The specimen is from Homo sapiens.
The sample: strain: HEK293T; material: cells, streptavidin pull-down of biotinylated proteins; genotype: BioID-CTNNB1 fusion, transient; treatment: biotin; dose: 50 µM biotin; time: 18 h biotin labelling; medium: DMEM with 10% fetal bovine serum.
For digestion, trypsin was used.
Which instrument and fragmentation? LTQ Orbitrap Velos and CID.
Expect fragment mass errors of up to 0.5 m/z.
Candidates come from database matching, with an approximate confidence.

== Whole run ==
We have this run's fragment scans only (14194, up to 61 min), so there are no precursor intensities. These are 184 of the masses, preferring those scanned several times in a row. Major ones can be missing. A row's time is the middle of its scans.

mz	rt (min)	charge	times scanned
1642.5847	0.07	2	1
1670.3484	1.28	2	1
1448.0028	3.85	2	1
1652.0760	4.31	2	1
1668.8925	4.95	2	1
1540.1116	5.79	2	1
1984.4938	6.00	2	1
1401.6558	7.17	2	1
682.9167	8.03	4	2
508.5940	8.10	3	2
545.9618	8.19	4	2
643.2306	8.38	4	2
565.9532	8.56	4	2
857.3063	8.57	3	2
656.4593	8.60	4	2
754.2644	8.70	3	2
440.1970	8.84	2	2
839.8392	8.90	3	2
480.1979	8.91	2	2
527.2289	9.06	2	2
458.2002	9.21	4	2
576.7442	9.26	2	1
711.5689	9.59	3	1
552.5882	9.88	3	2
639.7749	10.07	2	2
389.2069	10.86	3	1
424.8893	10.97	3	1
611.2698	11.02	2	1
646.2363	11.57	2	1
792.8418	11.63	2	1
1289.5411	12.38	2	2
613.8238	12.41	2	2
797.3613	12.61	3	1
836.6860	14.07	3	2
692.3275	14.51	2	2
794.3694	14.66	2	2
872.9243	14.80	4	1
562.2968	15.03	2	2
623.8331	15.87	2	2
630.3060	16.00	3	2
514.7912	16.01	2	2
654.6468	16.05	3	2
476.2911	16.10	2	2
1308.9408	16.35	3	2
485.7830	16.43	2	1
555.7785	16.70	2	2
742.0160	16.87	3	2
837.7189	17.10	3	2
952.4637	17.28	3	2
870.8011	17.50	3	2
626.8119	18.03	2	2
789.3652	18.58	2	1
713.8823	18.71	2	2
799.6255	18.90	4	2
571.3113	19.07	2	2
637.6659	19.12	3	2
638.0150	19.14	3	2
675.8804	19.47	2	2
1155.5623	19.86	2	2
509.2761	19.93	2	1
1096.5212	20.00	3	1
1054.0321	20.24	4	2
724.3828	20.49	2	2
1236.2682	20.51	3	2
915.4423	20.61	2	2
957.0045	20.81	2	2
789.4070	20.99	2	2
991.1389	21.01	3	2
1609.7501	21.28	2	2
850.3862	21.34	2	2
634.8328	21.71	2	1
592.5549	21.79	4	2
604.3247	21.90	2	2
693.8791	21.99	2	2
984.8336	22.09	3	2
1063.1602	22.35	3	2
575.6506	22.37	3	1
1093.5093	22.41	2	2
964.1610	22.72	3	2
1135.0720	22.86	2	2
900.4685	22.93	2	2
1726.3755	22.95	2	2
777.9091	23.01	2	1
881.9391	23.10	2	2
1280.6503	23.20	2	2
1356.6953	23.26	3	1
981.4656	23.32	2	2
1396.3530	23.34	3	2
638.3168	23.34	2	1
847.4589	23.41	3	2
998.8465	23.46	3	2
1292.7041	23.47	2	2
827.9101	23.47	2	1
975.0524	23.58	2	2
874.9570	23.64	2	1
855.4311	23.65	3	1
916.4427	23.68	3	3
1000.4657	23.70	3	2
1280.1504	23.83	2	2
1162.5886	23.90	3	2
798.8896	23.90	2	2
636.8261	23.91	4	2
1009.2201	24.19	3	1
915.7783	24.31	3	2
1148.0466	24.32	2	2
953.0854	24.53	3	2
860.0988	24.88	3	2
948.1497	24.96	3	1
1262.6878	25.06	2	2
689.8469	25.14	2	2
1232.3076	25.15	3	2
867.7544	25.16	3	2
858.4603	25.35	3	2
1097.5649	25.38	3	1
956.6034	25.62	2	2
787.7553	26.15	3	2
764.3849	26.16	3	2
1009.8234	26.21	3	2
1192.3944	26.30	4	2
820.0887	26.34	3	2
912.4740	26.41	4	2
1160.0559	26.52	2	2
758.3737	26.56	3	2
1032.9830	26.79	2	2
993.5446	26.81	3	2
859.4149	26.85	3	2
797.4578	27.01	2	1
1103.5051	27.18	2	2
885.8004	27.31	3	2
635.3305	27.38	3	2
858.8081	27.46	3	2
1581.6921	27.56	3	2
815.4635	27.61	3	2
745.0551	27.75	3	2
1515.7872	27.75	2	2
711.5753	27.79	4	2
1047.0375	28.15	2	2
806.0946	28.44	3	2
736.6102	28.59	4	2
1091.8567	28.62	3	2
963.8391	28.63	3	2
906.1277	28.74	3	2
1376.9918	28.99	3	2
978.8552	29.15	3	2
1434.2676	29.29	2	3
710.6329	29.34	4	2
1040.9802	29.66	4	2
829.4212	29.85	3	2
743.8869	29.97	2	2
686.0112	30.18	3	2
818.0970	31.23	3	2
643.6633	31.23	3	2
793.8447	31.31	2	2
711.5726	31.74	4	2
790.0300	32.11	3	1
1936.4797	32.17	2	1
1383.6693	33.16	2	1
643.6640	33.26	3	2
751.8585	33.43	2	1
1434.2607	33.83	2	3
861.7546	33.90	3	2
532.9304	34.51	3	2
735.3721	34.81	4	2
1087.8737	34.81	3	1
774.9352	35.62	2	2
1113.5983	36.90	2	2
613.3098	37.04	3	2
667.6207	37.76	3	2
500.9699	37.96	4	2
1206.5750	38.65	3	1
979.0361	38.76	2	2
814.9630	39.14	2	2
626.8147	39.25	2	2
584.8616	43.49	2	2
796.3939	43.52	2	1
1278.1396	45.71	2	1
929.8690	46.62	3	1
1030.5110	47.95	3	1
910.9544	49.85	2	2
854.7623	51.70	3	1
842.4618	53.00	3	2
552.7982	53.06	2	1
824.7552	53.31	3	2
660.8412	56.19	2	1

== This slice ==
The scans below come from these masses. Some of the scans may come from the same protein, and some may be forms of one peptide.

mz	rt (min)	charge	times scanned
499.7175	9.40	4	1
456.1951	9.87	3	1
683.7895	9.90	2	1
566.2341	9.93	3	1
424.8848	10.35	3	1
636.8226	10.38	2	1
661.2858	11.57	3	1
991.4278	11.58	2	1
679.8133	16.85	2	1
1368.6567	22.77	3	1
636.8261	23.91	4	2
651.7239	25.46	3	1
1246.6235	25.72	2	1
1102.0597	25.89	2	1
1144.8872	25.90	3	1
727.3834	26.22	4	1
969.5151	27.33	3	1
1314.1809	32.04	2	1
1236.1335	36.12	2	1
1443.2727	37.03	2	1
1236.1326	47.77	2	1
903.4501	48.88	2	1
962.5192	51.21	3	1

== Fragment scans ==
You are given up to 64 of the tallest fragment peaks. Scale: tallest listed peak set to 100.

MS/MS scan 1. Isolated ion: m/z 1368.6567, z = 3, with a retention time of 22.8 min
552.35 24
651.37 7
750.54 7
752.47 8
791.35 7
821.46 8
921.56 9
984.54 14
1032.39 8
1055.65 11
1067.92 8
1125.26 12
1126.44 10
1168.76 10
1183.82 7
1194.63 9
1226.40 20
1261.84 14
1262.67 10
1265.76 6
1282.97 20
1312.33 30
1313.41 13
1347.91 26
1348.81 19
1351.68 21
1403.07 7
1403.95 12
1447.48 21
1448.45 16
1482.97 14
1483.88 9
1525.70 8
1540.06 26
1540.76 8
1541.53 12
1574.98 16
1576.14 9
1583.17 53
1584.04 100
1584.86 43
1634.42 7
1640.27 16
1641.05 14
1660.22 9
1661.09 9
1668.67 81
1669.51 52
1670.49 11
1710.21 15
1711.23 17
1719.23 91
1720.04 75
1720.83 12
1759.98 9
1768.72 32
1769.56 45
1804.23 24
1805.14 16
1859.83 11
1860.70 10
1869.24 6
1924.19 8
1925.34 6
Fragment annotation: 750.54 is y6; 984.54 is y8 +YA; 1055.65 is y9 +A; 1168.76 is y10 +L; 1711.23 is y17; 1032.39 is y20(2+) +SQH; 1067.92 is y21(2+) +A; 1125.26 is y22(2+) +D; 1226.40 is y24(2+) +SD; 1312.33 is y26(2+) +TA; 1447.48 is y29(2+) +AQA; 1482.97 is y30(2+) +A; 1540.06 is y31(2+) +N; 1668.67 is y34(2+) +GIS; 1719.23 is y35(2+) +T; 1768.72 is y36(2+) +V; 1804.23 is y37(2+) +A; 1282.97 is b13; 1525.70 is b32(2+); 1403.07 is y28-H2O(2+); 1710.21 is y35-H2O(2+); 1265.76 is b13-NH3; 1183.82 is a12; 1261.84 is y25(2+) or b25(2+); 1583.17 is y16 or b16
Proposed peptides: {"QLQQAVTGISNAAQATASDDASQHQGGGGGELAYALNNFDK": 0.90}

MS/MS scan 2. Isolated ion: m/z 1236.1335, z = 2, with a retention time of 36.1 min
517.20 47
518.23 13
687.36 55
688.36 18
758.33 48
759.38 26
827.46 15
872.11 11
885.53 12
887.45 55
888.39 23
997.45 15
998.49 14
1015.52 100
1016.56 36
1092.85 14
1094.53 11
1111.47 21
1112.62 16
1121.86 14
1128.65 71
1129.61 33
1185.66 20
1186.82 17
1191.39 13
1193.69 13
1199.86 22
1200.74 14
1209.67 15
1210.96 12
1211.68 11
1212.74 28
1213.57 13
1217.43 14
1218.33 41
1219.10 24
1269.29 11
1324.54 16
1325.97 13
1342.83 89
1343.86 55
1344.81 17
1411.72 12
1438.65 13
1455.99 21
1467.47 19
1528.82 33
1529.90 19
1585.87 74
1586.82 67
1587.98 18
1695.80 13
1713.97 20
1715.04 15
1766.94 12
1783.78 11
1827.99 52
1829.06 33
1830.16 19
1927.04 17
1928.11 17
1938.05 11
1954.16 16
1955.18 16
Fragment annotation: 758.33 is y6; 887.45 is y7 +E; 1586.82 is y13; 1827.99 is y15 +LQ; 885.53 is b8; 1713.97 is b15; 1094.53 is b10-H2O; 1438.65 is b13-NH3; 1695.80 is b15-H2O; 1938.05 is y16-H2O or b17-H2O; 759.38 is y6 isotope; 888.39 is y7 isotope; 1587.98 is y13 isotope; 1829.06 is y15 isotope
Proposed peptides: {"PASEMQLQVQSQQEELEQLKK": 0.90, "VEESVVNQGWITLQEAGINLDR with an M+1 precursor": 0.05}

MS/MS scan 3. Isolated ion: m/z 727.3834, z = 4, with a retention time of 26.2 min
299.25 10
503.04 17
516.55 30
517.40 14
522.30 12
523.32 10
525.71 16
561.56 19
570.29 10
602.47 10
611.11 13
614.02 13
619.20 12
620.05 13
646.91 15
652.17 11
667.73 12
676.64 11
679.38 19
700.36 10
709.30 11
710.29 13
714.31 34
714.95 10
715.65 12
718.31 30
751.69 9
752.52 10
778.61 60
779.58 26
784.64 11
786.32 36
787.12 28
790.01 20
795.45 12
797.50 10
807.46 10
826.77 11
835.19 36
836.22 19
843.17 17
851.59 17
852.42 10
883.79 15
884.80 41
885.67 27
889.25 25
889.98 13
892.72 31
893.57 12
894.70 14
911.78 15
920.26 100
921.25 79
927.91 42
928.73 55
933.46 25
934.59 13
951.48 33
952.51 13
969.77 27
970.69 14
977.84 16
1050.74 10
Fragment annotation: 516.55 is y4; 679.38 is y5 +Y; 807.46 is y6 +Q; 778.61 is y13(2+); 835.19 is y14(2+) +L; 884.80 is y15(2+) +V; 920.26 is y16(2+) +A; 620.05 is b13(2+); 676.64 is b14(2+) +L; 522.30 is b5-H2O; 969.77 is y17(2+) or b10; 1050.74 is b21(2+) or b11-H2O; 517.40 is y4 isotope
Proposed peptides: {"QILGQLDGGSVAVLPVIDSTNQYLLDR and a sodium ion in place of a proton (+21.982 Da), position not fixed by the fragments": 0.40}

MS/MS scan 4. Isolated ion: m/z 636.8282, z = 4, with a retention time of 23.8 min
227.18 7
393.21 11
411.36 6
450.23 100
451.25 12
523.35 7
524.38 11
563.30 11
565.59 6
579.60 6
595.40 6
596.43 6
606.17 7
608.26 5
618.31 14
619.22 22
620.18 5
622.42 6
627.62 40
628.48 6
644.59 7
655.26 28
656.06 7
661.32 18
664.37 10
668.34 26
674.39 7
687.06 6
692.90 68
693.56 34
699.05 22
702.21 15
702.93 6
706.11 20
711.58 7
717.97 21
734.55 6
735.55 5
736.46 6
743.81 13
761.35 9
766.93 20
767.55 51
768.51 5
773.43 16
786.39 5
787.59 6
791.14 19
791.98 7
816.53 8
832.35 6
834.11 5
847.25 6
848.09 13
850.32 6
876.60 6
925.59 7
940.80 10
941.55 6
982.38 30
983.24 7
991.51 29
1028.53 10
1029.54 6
Fragment annotation: 393.21 is y3 +MSR; 450.23 is y4 +G; 563.30 is y5 +L; 664.37 is y6 +T; 773.43 is y22(3+); 227.18 is b2 +LI; 411.36 is b4 +AL; 524.38 is b5 +L; 595.40 is b6 +A; 767.55 is b8 +N[Deamidated]G; 848.09 is b16(2+); 876.60 is b17(2+) +G; 940.80 is b18(2+) +E; 991.51 is b19(2+) +T; 832.35 is y8-H2O; 451.25 is y4 isotope; 768.51 is b8 isotope
Proposed peptides: {"LIALLAN[Deamidated]GEFHSGEQLGETLGMSR": 0.85, "LIALLANGEFHSGEQ[Deamidated]LGETLGMSR": 0.05}

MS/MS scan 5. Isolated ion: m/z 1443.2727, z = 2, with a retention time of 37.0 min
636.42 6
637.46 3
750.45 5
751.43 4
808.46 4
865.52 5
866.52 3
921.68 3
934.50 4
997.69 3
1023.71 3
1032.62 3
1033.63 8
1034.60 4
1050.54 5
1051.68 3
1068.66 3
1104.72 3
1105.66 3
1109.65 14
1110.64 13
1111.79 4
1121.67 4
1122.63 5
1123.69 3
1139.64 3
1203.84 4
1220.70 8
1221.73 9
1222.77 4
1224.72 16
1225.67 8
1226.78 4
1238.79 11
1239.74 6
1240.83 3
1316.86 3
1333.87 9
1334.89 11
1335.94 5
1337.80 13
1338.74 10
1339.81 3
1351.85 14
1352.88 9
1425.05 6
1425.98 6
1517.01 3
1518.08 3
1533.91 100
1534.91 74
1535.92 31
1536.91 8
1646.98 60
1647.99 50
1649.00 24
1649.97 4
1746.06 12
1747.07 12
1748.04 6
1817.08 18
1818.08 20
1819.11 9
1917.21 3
Fragment annotation: 921.68 is y7; 1109.65 is y9 +ST; 1224.72 is y10 +D; 1337.80 is y11 +I; 1533.91 is y13 +PV; 1646.98 is y14 +L; 1746.06 is y15 +V; 1817.08 is y16 +A; 1068.66 is b11; 1139.64 is b12 +A; 1238.79 is b13 +V; 1351.85 is b14 +L; 636.42 is b6-NH3; 750.45 is b7-H2O; 808.46 is b8-NH3; 865.52 is b9-NH3; 1121.67 is b12-H2O; 1122.63 is b12-NH3; 1220.70 is b13-H2O; 1221.73 is b13-NH3; 1333.87 is b14-H2O; 1334.89 is b14-NH3; 637.46 is b6-NH3 isotope; 866.52 is b9-NH3 isotope; 1123.69 is b12-NH3 isotope; 1222.77 is b13-NH3 isotope; 1225.67 is y10 isotope; 1239.74 is b13 isotope; 1335.94 is b14-NH3 isotope; 1338.74 is y11 isotope; 1352.88 is b14 isotope; 1534.91 is y13 isotope; 1647.99 is y14 isotope; 1747.07 is y15 isotope; 1818.08 is y16 isotope
Proposed peptides: {"QILGQLDGGSVAVLPVIDSTNQYLLDR with an M+1 precursor": 0.35, "QILGQLDGGSVAVLPVIDSTN[Deamidated]QYLLDR": 0.25, "QILGQLDGGSVAVLPVIDSTNQ[Deamidated]YLLDR": 0.25}

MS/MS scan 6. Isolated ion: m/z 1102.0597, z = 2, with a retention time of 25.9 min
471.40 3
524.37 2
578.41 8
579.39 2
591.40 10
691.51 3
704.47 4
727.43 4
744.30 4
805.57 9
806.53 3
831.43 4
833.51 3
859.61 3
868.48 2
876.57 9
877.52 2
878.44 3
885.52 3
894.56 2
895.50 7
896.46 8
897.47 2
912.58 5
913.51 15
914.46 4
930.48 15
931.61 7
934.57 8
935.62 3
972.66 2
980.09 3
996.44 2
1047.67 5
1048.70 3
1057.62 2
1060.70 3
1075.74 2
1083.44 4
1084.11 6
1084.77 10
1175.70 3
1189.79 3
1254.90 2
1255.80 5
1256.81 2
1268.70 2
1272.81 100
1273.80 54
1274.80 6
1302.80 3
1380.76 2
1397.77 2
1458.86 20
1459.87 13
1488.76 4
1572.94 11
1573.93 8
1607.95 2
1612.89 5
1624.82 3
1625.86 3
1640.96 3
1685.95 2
Fragment annotation: 578.41 is y5; 691.51 is y6 +I; 805.57 is y7 +N; 934.57 is y8 +E; 1047.67 is y9 +L; 524.37 is y9(2+); 1175.70 is y10 +Q; 1272.81 is y11 +P; 1458.86 is y12 +W; 1572.94 is y13 +N; 1685.95 is y14 +L; 744.30 is b7; 930.48 is b8 +W; 1268.70 is b11 +PQL; 1397.77 is b12 +E; 1624.82 is b14 +NI; 1255.80 is y11-NH3; 727.43 is b7-NH3; 912.58 is b8-H2O; 913.51 is b8-NH3; 1380.76 is b12-NH3; 1607.95 is b14-NH3; 579.39 is y5 isotope; 806.53 is y7 isotope; 914.46 is b8-NH3 isotope; 931.61 is b8 isotope; 935.62 is y8 isotope; 1048.70 is y9 isotope; 1256.81 is y11-NH3 isotope; 1273.80 is y11 isotope; 1459.87 is y12 isotope; 1573.93 is y13 isotope; 1625.86 is b14 isotope
Proposed peptides: {"VNESSLNWPQLENIGNFIK with an M+1 precursor": 0.85}

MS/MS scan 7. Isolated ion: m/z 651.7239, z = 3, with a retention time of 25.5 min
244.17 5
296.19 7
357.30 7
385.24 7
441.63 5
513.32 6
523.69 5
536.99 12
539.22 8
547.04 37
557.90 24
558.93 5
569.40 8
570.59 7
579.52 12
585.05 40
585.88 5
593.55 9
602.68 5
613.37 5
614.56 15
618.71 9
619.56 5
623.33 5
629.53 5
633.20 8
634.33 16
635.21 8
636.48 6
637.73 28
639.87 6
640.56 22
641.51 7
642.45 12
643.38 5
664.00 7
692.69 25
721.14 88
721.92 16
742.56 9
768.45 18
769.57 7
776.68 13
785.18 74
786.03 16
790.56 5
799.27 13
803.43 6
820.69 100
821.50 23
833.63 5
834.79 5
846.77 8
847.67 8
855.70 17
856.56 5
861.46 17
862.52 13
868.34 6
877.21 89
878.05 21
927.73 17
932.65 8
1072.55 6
Fragment annotation: none made
Proposed peptides: none found

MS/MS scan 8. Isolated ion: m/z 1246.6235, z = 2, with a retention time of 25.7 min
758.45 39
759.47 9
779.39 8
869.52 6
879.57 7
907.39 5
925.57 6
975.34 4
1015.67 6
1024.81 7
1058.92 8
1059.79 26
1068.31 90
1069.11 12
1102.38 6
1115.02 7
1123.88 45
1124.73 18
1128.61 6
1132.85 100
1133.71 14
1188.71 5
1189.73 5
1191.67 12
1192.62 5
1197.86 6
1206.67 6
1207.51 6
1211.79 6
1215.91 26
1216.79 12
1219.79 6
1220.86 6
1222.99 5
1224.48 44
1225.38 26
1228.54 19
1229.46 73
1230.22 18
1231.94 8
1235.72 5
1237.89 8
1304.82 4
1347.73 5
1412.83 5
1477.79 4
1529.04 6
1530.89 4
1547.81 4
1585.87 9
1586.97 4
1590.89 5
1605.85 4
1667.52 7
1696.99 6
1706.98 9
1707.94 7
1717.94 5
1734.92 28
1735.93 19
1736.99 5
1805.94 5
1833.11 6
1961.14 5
Fragment annotation: none made
Proposed peptides: no peptide assigned

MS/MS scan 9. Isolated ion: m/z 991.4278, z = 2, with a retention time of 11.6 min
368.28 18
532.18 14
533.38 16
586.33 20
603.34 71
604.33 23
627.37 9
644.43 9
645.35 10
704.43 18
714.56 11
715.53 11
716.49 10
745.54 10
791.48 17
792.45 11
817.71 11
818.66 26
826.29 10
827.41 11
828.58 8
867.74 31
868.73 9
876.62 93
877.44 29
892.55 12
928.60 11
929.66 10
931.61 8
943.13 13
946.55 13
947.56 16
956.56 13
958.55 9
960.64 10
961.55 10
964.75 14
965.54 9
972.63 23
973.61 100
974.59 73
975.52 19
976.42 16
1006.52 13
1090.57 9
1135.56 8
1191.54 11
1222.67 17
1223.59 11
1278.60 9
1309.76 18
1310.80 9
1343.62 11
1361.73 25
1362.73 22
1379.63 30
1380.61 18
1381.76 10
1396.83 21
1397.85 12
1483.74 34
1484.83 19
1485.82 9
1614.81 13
Fragment annotation: 603.34 is y6; 704.43 is y7 +T; 791.48 is y8 +S; 892.55 is y9 +T; 1006.52 is y10 +N; 1135.56 is y11 +E; 1222.67 is y12 +S; 1309.76 is y13 +S; 1396.83 is y14 +S; 1483.74 is y15 +S; 1614.81 is y16 +M; 876.62 is y17(2+) +H; 368.28 is b3 +TEH; 586.33 is b5 +MS; 1090.57 is b10; 1191.54 is b11 +T; 1278.60 is b12 +S; 1379.63 is b13 +T; 867.74 is y17-H2O(2+); 645.35 is a6; 604.33 is y6 isotope; 792.45 is y8 isotope; 1223.59 is y12 isotope; 1310.80 is y13 isotope; 1380.61 is b13 isotope; 1397.85 is y14 isotope; 1484.83 is y15 isotope
Proposed peptides: {"TEHMSSSSENTSTPSSNAK": 0.99}

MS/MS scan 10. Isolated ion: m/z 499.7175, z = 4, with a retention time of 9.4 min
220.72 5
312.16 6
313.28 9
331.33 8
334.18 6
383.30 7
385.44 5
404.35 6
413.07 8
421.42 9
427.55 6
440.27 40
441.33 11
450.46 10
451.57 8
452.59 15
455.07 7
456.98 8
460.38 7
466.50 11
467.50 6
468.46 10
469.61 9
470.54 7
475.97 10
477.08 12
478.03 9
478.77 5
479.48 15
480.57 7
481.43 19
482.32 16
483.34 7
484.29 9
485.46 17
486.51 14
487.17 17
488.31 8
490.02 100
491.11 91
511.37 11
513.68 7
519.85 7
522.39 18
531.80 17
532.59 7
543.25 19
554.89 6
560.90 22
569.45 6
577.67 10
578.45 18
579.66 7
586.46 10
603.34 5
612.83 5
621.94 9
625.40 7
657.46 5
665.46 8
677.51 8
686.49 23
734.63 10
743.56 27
Fragment annotation: 312.16 is y2 +HR; 383.30 is y3 +A; 440.27 is y4 +G; 511.37 is y5 +A; 625.40 is y6 +N; 421.42 is y8(2+) +SE; 478.77 is y9(2+) +D; 522.39 is y10(2+) +S; 586.46 is y11(2+) +Q; 665.46 is y13(2+) +GT; 578.45 is b11(2+); 621.94 is b12(2+) +S; 686.49 is b13(2+) +E; 743.56 is b14(2+) +N; 441.33 is y4 isotope
Proposed peptides: {"GNKHDDGTQSDSENAGAHR": 0.99}

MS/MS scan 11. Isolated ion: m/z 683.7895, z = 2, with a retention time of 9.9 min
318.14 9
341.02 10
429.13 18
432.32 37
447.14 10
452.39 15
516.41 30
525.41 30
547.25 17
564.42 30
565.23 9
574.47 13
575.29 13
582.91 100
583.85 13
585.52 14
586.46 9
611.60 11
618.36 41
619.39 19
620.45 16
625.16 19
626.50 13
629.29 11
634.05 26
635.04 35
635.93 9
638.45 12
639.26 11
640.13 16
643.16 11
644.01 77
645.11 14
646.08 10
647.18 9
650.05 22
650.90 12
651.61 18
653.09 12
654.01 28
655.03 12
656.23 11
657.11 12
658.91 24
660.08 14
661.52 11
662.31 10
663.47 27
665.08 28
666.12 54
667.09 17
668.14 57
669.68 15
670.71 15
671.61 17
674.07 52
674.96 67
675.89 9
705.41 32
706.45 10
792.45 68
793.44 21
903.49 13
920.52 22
Fragment annotation: 432.32 is y3 +KER; 618.36 is y5 +AD; 705.41 is y6 +S; 792.45 is y7 +S; 920.52 is y8 +Q; 525.41 is y9(2+) +E; 582.91 is y10(2+) +D; 318.14 is b3 +SDD; 447.14 is b4 +E; 575.29 is b5 +Q; 903.49 is y8-NH3; 429.13 is b4-H2O; 547.25 is y4 or a5; 674.96 is p-H2O(2+); 619.39 is y5 isotope; 706.45 is y6 isotope; 793.44 is y7 isotope
Proposed peptides: {"SDDEQSSADKER": 0.99}

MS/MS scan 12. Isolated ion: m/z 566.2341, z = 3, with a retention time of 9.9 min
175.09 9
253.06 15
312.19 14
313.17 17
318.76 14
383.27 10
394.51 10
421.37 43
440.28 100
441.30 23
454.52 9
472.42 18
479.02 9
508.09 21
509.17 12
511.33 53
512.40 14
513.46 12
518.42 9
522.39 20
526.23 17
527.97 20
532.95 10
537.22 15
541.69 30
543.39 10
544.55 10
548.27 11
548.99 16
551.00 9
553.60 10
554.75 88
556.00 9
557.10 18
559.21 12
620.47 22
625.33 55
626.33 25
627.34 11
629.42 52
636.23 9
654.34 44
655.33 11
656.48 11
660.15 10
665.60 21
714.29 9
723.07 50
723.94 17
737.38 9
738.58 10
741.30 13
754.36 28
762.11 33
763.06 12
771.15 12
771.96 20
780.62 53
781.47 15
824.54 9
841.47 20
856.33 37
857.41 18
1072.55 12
Relative to scan 10, the neutral mass is about 299.16 Da lighter. Shared peaks include scan 10's y3, y4, y5, y6, y8(2+), y9(2+), y10(2+) and y13(2+). Moved by the same mass, divided by the ion's charge: scan 10's b12(2+) to 472.42 (b9(2+) here).
Fragment annotation: 175.09 is y1 +R; 312.19 is y2 +H; 383.27 is y3 +A; 440.28 is y4 +G; 511.33 is y5 +A; 625.33 is y6 +N; 754.36 is y7 +E; 841.47 is y8 +S; 421.37 is y8(2+); 479.02 is y9(2+) +D; 522.39 is y10(2+) +S; 665.60 is y13(2+) +GTQ; 723.07 is y14(2+) +D; 780.62 is y15(2+) +D; 253.06 is b2 +HD; 526.23 is b5 +DGT; 654.34 is b6 +Q; 741.30 is b7 +S; 856.33 is b8 +D; 472.42 is b9(2+) +S; 1072.55 is b10 +E; 629.42 is b12(2+) +NA; 762.11 is b15(2+) +GAH; 737.38 is y7-NH3; 636.23 is b6-H2O; 620.47 is b12-H2O(2+); 441.30 is y4 isotope; 512.40 is y5 isotope; 626.33 is y6 isotope; 655.33 is b6 isotope; 857.41 is b8 isotope
Proposed peptides: {"HDDGTQSDSENAGAHR": 0.99}

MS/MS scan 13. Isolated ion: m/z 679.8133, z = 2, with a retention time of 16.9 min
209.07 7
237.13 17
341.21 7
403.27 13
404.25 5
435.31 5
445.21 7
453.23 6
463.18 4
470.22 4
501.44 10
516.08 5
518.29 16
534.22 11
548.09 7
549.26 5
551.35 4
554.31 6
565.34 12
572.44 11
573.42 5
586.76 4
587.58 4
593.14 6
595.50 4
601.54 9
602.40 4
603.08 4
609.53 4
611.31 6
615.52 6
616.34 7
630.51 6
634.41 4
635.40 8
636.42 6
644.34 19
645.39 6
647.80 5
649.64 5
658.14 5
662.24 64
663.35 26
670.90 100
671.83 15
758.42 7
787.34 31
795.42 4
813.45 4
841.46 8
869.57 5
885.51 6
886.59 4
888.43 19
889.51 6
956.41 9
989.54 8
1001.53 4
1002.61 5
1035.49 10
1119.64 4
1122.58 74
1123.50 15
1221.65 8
Fragment annotation: 403.27 is y3 +MPR; 518.29 is y4 +D; 787.34 is y7 +PGD; 888.43 is y8 +T; 1035.49 is y9 +F; 1122.58 is y10 +S; 1221.65 is y11 +V; 611.31 is y11(2+); 237.13 is b2 +HV; 572.44 is b5 +SFT; 841.46 is b8 +PGD; 956.41 is b9 +D; 616.34 is y5-NH3; 453.23 is b4-H2O; 554.31 is b5-H2O; 813.45 is a8; 670.90 is p-H2O(2+); 573.42 is b5 isotope; 889.51 is y8 isotope; 1123.50 is y10 isotope
Proposed peptides: {"HVSFTPGDDMPR": 0.99}

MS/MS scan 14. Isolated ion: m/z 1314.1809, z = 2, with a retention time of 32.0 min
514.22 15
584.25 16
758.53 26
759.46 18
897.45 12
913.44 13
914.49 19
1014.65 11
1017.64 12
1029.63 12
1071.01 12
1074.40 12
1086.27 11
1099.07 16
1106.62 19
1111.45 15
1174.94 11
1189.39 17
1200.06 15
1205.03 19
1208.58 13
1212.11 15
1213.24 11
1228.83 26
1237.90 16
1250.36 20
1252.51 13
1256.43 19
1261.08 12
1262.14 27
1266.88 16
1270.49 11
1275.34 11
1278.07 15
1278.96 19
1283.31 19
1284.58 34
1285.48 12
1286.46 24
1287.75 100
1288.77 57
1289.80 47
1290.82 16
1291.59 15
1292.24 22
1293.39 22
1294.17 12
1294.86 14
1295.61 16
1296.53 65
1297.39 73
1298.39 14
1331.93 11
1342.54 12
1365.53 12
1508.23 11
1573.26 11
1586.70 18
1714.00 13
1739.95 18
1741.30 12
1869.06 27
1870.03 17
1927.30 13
Fragment annotation: 758.53 is y7; 1714.00 is y15; 514.22 is b4; 914.49 is b8; 584.25 is b5-NH3; 897.45 is b8-NH3
Proposed peptides: {"RVEESVVN[Deamidated]QGWITLQEAGINLDR": 0.45, "RVEESVVNQGWITLQEAGINLDR with an M+1 precursor": 0.10}

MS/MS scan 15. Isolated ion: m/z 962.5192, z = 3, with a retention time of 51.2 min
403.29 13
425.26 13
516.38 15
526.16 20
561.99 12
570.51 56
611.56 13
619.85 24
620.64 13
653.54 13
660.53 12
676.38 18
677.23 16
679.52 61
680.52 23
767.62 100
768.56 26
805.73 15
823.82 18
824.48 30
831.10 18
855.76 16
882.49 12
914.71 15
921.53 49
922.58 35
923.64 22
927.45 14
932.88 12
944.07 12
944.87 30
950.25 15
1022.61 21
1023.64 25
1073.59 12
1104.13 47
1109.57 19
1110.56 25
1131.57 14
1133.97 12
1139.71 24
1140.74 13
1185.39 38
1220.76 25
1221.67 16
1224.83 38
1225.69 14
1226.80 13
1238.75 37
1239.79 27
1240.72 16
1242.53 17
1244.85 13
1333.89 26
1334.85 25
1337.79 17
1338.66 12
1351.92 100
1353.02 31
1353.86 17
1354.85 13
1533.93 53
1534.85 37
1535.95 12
Fragment annotation: 403.29 is y3 +LDR; 516.38 is y4 +L; 679.52 is y5 +Y; 921.53 is y7 +NQ; 1022.61 is y8 +T; 1109.57 is y9 +S; 1224.83 is y10 +D; 1337.79 is y11 +I; 1533.93 is y13 +PV; 767.62 is y13(2+); 653.54 is b6; 882.49 is b9 +DGG; 1139.71 is b12 +SVA; 570.51 is b12(2+); 1238.75 is b13 +V; 619.85 is b13(2+); 1351.92 is b14 +L; 676.38 is b14(2+); 831.10 is b17(2+) +PVI; 1185.39 is b23(2+); 1220.76 is b13-H2O; 1333.89 is b14-H2O; 680.52 is y5 isotope; 922.58 is y7 isotope; 1140.74 is b12 isotope; 1221.67 is b13-H2O isotope; 1225.69 is y10 isotope; 1239.79 is b13 isotope; 1334.85 is b14-H2O isotope; 1338.66 is y11 isotope; 1353.02 is b14 isotope; 1534.85 is y13 isotope
Proposed peptides: {"QILGQLDGGSVAVLPVIDSTNQYLLDR with an M+1 precursor": 0.35, "QILGQLDGGSVAVLPVIDSTN[Deamidated]QYLLDR": 0.35, "QILGQLDGGSVAVLPVIDSTNQ[Deamidated]YLLDR": 0.15}

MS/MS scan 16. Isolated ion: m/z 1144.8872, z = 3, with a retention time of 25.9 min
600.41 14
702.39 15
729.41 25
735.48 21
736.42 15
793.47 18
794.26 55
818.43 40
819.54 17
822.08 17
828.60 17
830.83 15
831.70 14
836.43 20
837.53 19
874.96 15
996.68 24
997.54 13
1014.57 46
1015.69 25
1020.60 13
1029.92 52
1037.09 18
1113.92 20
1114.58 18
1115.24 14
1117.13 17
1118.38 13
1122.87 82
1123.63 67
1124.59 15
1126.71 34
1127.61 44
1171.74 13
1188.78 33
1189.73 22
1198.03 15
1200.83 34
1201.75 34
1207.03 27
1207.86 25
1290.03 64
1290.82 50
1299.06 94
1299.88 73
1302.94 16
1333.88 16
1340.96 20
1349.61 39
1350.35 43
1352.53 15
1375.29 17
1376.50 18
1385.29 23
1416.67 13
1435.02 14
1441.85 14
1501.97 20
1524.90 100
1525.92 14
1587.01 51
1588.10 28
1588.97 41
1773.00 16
Fragment annotation: 600.41 is y5; 729.41 is y6 +E; 828.60 is y7 +V; 1014.57 is y9 +GE; 1200.83 is y10 +W; 1122.87 is y20(2+); 1207.03 is y22(2+) +PA; 1299.06 is y24(2+) +PS; 1349.61 is y25(2+) +T; 1385.29 is y26(2+) +A; 1435.02 is y27(2+) +V; 735.48 is b8; 836.43 is b9 +T; 1020.60 is b11 +PS; 1188.78 is b13 +PA; 1441.85 is b16 +PGV; 1773.00 is b19 +N[Deamidated]ES; 1117.13 is b23(2+); 1524.90 is b30(2+); 1037.09 is y18-H2O(2+); 1340.96 is y25-H2O(2+); 818.43 is b9-H2O; 996.68 is y17(2+) or y9-H2O; 819.54 is b9-H2O isotope; 1015.69 is y9 isotope; 1189.73 is b13 isotope
Proposed peptides: {"VGGFGFVATPSPAPGVN[Deamidated]ESPMMTWGEVENTPLR": 0.65}

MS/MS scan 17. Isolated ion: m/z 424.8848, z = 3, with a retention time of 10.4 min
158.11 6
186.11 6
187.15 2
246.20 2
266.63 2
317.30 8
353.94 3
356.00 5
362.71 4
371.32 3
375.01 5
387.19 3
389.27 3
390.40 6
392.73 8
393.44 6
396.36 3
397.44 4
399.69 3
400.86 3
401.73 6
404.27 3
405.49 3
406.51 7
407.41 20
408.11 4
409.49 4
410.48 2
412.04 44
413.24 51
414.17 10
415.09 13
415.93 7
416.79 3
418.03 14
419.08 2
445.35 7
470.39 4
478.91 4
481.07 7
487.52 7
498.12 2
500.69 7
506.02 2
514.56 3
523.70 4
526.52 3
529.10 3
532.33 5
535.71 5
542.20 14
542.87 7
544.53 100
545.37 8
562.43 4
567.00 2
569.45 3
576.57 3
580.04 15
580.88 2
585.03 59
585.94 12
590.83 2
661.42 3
Fragment annotation: 246.20 is y2 +AR; 445.35 is y4 +QA; 532.33 is y5 +S; 544.53 is y10(2+); 580.04 is y11(2+) +A; 186.11 is b2 +NA; 415.09 is b8(2+)
Proposed peptides: {"NANRPSTSQAAR": 0.99}

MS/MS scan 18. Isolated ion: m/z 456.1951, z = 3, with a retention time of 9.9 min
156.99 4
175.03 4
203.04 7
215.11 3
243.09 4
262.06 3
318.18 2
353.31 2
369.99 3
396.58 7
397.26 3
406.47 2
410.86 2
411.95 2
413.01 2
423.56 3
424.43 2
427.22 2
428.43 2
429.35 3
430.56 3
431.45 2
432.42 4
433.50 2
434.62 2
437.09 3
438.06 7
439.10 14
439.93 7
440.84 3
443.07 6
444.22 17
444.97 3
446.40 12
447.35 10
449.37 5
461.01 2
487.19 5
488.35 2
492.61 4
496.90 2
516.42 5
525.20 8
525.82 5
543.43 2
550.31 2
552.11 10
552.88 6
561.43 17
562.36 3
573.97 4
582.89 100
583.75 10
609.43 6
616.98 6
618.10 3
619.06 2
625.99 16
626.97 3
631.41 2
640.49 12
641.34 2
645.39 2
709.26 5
The same neutral mass as scan 11, at another charge and at about the same time. The peaks in common include scan 11's b3, y9(2+) and y10(2+).
Fragment annotation: 525.20 is y9(2+); 582.89 is y10(2+) +D; 640.49 is y11(2+) +D; 203.04 is b2 +SD; 318.18 is b3 +D
Proposed peptides: {"SDDEQSSADKER": 0.99}

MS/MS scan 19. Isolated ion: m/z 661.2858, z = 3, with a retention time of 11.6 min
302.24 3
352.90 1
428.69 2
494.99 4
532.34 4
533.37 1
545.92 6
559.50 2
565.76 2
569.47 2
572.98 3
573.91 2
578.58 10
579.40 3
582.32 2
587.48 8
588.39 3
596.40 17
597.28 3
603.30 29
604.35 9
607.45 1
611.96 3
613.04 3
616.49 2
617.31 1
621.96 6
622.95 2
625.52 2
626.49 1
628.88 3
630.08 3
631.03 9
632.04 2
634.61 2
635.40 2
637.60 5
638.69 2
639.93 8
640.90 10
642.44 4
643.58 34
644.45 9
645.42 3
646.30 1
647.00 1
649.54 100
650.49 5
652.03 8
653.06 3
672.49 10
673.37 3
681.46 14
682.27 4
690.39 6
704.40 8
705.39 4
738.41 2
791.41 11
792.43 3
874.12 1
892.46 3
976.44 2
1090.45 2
The same neutral mass as scan 9, at another charge and at about the same time. Shared peaks include scan 9's b10, y6, y7, y8 and y9.
Fragment annotation: 603.30 is y6; 704.40 is y7 +T; 791.41 is y8 +S; 892.46 is y9 +T; 611.96 is y12(2+) +SEN; 976.44 is b9; 1090.45 is b10 +N; 545.92 is b10(2+); 596.40 is b11(2+) +T; 639.93 is b12(2+) +S; 631.03 is b12-H2O(2+); 681.46 is b13-H2O(2+); 604.35 is y6 isotope; 705.39 is y7 isotope; 792.43 is y8 isotope
Proposed peptides: {"TEHMSSSSENTSTPSSNAK": 0.90}

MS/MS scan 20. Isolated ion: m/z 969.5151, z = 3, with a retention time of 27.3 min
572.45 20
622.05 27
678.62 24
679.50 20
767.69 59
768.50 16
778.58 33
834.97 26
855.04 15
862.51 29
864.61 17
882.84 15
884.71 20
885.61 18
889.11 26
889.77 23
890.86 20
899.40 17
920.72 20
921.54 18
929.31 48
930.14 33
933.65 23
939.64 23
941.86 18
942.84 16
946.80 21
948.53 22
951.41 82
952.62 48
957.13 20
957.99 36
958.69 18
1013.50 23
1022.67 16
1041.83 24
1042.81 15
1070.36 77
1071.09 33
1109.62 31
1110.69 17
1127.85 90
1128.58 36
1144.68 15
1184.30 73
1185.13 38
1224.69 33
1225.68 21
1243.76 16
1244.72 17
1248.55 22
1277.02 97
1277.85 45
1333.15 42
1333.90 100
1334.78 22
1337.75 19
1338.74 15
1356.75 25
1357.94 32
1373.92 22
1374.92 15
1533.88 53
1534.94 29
Fragment annotation: none made
Proposed peptides: not identified

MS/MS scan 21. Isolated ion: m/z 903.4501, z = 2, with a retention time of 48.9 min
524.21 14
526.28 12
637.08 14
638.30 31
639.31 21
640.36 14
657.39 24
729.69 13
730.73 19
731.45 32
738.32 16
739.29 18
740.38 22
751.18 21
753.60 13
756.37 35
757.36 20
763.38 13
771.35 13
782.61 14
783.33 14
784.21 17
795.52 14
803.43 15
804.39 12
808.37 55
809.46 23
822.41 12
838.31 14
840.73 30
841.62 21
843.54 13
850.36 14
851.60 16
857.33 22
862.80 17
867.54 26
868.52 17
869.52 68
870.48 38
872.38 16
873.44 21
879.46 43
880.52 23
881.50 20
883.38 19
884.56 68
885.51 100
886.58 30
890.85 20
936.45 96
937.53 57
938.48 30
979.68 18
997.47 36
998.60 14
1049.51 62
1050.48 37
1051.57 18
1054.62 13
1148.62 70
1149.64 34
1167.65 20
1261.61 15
Fragment annotation: 524.21 is y4; 638.30 is y5 +N; 808.37 is y7 +GI; 879.46 is y8 +A; 936.45 is y9 +G; 1049.51 is y10 +I; 1148.62 is y11 +V; 1261.61 is y12 +I; 657.39 is b7; 756.37 is b8 +V; 869.52 is b9 +I; 997.47 is b11 +GA; 1054.62 is b12 +G; 1167.65 is b13 +I; 526.28 is b6-H2O; 738.32 is b8-H2O; 739.29 is b8-NH3; 757.36 is b8 isotope; 809.46 is y7 isotope; 870.48 is b9 isotope; 880.52 is y8 isotope; 937.53 is y9 isotope; 998.60 is b11 isotope; 1050.48 is y10 isotope; 1149.64 is y11 isotope
Proposed peptides: {"TGDAAQIVIGAGINMAM[Oxidation]R with an M+1 precursor": 0.90}

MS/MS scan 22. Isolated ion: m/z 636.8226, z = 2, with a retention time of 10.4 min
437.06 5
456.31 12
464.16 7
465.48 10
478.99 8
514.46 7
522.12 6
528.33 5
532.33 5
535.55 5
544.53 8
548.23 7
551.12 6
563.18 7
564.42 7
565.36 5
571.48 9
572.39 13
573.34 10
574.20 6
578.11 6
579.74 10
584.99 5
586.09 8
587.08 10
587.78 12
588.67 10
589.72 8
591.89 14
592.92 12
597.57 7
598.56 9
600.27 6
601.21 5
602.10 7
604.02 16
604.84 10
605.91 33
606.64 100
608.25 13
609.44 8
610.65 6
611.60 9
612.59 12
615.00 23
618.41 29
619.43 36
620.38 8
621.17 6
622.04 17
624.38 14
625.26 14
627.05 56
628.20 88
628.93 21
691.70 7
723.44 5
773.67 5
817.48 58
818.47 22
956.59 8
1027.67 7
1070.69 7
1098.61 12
Fragment annotation: 532.33 is y5; 817.48 is y8 +PST; 456.31 is b4; 1027.67 is b10; 1098.61 is b11 +A; 723.44 is b7-H2O; 628.20 is p-H2O(2+); 818.47 is y8 isotope
Proposed peptides: {"NANRPSTSQAAR": 0.98}

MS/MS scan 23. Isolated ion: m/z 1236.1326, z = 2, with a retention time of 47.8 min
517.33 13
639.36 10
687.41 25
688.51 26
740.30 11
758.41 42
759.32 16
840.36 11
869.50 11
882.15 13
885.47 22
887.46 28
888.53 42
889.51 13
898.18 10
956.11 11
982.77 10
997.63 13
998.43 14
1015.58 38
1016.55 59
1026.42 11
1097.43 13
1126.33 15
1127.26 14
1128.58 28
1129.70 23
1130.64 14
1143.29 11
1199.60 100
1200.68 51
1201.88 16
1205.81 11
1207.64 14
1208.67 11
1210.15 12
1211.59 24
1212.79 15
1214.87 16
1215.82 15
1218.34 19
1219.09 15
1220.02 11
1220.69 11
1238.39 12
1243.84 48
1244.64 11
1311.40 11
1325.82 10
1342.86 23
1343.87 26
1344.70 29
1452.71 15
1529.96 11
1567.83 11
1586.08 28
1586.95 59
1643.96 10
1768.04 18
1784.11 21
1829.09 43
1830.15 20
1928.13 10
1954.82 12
Fragment annotation: 517.33 is y4; 687.41 is y6 +GI; 758.41 is y7 +A; 887.46 is y8 +E; 1016.55 is y9 +Q[Deamidated]; 1343.87 is y12 +ITL; 1529.96 is y13 +W; 1586.95 is y14 +G; 1829.09 is y16 +NQ; 1928.13 is y17 +V; 885.47 is b8; 1128.58 is b10 +GW; 1342.86 is b12 +IT; 1954.82 is b18; 869.50 is y8-H2O; 740.30 is b7-NH3; 1567.83 is b14-NH3; 1768.04 is b16-NH3; 1325.82 is y12-H2O or b12-NH3; 759.32 is y7 isotope; 1830.15 is y16 isotope
Proposed peptides: {"VEESVVNQGWITLQ[Deamidated]EAGINLDR": 0.75}

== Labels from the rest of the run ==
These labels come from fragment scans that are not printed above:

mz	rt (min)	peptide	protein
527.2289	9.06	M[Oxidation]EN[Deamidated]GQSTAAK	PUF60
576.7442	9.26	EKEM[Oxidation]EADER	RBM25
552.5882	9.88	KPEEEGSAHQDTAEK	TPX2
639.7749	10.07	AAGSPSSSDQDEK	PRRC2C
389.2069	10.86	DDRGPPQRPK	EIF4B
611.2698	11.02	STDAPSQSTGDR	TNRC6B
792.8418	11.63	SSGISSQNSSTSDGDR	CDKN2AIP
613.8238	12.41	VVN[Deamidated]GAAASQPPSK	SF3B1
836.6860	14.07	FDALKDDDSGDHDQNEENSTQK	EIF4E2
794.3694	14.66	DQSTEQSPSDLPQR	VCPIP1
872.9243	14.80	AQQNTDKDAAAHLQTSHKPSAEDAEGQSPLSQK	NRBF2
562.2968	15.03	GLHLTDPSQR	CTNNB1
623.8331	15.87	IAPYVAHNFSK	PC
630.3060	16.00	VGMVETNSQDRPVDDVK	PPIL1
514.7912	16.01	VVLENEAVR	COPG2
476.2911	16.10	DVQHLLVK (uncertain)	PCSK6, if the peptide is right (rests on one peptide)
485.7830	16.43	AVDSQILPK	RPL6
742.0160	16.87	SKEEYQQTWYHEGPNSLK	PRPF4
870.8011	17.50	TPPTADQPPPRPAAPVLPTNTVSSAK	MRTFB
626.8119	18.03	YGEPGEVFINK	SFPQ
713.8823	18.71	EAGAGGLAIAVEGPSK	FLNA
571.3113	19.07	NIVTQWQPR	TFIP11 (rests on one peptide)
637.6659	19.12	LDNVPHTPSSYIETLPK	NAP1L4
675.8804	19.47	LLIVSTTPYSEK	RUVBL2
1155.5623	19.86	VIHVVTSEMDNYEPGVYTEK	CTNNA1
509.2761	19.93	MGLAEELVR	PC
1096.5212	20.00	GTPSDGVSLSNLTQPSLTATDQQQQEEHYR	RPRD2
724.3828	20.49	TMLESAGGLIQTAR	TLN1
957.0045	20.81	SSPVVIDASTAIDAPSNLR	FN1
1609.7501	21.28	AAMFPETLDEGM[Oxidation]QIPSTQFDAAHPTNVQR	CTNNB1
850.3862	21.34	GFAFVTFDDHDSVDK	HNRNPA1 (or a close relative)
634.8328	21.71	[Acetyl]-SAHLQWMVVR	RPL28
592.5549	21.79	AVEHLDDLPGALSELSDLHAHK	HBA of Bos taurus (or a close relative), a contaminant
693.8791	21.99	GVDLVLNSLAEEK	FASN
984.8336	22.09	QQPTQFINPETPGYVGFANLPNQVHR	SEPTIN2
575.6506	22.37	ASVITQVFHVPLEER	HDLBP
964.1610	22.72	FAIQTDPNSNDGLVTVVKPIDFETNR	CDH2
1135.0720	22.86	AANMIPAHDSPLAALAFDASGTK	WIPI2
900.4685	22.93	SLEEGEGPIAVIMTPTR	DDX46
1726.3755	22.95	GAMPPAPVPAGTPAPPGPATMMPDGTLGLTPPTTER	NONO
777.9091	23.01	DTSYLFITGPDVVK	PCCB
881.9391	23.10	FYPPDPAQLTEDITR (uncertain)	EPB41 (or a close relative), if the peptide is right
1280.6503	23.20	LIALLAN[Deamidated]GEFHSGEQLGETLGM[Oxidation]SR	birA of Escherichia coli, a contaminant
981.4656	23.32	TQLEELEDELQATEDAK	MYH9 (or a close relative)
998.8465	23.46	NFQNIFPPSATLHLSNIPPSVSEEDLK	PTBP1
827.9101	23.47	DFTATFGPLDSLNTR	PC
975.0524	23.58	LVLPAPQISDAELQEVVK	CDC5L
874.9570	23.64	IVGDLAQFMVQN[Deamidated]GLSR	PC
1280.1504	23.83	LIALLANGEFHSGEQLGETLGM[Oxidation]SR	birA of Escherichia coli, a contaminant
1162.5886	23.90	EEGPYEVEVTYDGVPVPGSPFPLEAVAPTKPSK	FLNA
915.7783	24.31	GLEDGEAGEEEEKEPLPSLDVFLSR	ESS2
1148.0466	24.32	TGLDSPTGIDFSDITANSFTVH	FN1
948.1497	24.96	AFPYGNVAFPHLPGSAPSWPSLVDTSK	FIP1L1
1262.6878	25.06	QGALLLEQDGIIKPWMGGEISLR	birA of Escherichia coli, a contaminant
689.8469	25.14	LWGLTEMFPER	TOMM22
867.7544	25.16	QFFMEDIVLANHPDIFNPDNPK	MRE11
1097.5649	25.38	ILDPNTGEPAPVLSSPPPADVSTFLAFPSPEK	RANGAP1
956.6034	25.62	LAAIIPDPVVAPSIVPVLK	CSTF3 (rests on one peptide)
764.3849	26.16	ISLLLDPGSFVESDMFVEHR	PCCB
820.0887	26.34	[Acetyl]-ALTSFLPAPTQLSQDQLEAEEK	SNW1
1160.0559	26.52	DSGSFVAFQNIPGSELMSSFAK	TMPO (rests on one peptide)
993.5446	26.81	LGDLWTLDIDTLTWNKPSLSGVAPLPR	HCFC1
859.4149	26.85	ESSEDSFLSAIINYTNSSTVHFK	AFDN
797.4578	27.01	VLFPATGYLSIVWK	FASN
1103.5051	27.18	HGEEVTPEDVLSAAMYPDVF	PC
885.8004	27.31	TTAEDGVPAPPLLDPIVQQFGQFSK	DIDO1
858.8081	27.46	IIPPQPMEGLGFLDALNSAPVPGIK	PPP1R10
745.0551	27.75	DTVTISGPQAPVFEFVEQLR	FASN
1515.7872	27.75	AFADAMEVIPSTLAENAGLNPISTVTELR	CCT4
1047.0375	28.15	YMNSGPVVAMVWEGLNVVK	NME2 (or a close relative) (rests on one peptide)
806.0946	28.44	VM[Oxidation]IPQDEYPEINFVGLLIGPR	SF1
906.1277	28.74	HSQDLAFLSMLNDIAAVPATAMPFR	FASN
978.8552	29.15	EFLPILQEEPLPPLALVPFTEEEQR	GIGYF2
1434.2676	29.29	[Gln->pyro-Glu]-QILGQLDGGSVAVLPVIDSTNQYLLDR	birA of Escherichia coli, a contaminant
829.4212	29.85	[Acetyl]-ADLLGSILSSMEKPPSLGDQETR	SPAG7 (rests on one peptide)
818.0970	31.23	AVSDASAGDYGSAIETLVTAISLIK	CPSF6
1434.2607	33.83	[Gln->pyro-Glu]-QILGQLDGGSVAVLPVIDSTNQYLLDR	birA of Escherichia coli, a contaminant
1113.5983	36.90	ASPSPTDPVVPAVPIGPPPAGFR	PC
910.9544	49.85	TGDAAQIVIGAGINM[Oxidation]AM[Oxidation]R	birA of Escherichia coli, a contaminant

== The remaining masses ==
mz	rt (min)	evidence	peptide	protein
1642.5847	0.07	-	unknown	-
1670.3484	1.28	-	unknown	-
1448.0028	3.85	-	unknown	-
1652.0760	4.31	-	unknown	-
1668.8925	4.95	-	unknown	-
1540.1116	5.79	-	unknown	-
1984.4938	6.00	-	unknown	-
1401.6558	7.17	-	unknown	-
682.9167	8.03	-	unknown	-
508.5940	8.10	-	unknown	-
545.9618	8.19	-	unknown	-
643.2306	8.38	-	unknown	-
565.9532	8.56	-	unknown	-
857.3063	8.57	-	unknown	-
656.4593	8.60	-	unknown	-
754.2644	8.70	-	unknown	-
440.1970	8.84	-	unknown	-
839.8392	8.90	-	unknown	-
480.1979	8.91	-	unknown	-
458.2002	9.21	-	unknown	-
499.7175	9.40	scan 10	GNKHDDGTQSDSENAGAHR	CEP170
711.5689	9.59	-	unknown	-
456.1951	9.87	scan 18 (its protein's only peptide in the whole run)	SDDEQSSADKER	ARNT (rests on one peptide)
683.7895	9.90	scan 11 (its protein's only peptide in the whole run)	SDDEQSSADKER	ARNT (rests on one peptide)
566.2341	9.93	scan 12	HDDGTQSDSENAGAHR	CEP170
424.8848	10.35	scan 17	NANRPSTSQAAR	RADX
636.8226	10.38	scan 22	NANRPSTSQAAR	RADX
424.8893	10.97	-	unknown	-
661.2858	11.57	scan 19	TEHMSSSSENTSTPSSNAK	APC
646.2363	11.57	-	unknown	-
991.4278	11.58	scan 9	TEHMSSSSENTSTPSSNAK	APC
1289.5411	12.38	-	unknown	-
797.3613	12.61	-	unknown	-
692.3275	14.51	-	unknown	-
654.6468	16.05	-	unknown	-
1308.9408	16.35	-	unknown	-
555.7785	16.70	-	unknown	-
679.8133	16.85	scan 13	HVSFTPGDDMPR	APC
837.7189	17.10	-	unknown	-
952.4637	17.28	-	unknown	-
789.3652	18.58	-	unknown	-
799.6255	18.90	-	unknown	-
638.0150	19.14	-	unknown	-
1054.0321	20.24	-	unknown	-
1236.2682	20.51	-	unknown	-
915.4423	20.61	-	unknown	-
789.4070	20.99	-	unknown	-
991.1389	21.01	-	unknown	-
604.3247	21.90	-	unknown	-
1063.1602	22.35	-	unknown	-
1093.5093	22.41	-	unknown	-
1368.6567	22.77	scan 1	QLQQAVTGISNAAQATASDDASQHQGGGGGELAYALNNFDK	-
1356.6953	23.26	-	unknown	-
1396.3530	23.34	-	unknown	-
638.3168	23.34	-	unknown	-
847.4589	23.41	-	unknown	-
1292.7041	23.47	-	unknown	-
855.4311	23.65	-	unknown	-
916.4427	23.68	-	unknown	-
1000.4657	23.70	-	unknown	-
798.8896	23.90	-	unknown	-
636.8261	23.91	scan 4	LIALLAN[Deamidated]GEFHSGEQLGETLGMSR (site uncertain)	birA of Escherichia coli, a contaminant
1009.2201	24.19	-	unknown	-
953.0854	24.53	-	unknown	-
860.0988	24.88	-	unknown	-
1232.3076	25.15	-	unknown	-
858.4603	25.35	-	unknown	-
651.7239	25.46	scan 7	unknown	-
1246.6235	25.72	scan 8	unknown	-
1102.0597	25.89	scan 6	VNESSLNWPQLENIGNFIK with an M+1 precursor	CNN3
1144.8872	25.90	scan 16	VGGFGFVATPSPAPGVN[Deamidated]ESPMMTWGEVENTPLR (uncertain)	ESS2, if the peptide is right
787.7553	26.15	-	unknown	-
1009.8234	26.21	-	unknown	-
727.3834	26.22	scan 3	QILGQLDGGSVAVLPVIDSTNQYLLDR plus a sodium ion in place of a proton (+21.982 Da), site not determined (only a guess)	birA of Escherichia coli, a contaminant, if the peptide is right
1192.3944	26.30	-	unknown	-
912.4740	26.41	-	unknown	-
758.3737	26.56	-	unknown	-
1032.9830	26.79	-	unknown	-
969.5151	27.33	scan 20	unknown	-
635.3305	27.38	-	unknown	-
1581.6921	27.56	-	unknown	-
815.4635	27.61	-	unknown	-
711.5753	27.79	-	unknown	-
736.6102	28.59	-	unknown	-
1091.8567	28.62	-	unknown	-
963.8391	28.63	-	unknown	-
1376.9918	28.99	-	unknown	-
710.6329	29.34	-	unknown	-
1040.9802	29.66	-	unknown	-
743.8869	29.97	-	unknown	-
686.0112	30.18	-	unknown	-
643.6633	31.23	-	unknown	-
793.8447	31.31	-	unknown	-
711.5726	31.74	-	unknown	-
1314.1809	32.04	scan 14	RVEESVVN[Deamidated]QGWITLQEAGINLDR (only a guess)	birA of Escherichia coli, a contaminant, if the peptide is right
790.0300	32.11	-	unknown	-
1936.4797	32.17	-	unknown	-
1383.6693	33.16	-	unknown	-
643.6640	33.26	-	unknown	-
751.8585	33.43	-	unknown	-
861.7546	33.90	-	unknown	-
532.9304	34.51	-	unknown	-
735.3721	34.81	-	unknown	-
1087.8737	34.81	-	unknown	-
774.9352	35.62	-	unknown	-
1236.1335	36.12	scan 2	PASEMQLQVQSQQEELEQLKK	-
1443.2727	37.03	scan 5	QILGQLDGGSVAVLPVIDSTNQYLLDR with an M+1 precursor (modification uncertain)	birA of Escherichia coli, a contaminant
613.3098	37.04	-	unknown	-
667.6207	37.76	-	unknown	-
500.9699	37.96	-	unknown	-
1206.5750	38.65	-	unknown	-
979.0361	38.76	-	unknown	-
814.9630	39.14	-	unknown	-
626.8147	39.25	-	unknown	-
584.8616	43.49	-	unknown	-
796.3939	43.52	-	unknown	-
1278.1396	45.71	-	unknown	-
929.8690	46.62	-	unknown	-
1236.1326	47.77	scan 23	VEESVVNQGWITLQ[Deamidated]EAGINLDR (uncertain)	birA of Escherichia coli, a contaminant, if the peptide is right
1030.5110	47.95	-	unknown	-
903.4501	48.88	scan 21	TGDAAQIVIGAGINMAM[Oxidation]R with an M+1 precursor	birA of Escherichia coli, a contaminant
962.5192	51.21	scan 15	QILGQLDGGSVAVLPVIDSTNQYLLDR with an M+1 precursor (modification uncertain)	birA of Escherichia coli, a contaminant
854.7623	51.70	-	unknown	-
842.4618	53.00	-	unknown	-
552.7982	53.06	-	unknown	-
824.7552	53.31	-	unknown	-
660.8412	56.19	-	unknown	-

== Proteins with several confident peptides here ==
- Scans 4, 5, 15 and 21: 3 peptides of Bifunctional ligase/repressor BirA (birA, P06709, Escherichia coli), a common contaminant. These scans cover residues 10-33, 71-97 and 195-212 of its 321 residues. Scans 3, 14 and 23 may belong here too.
- Scans 9, 13 and 19: 2 peptides of Adenomatous polyposis coli protein (APC, P25054). These scans cover residues 1208-1226 and 1629-1640 of its 2843 residues.
- Scans 10 and 12: 2 peptides of Centrosomal protein of 170 kDa (CEP170, Q5SW79). These scans cover residues 370-388 of its 1584 residues.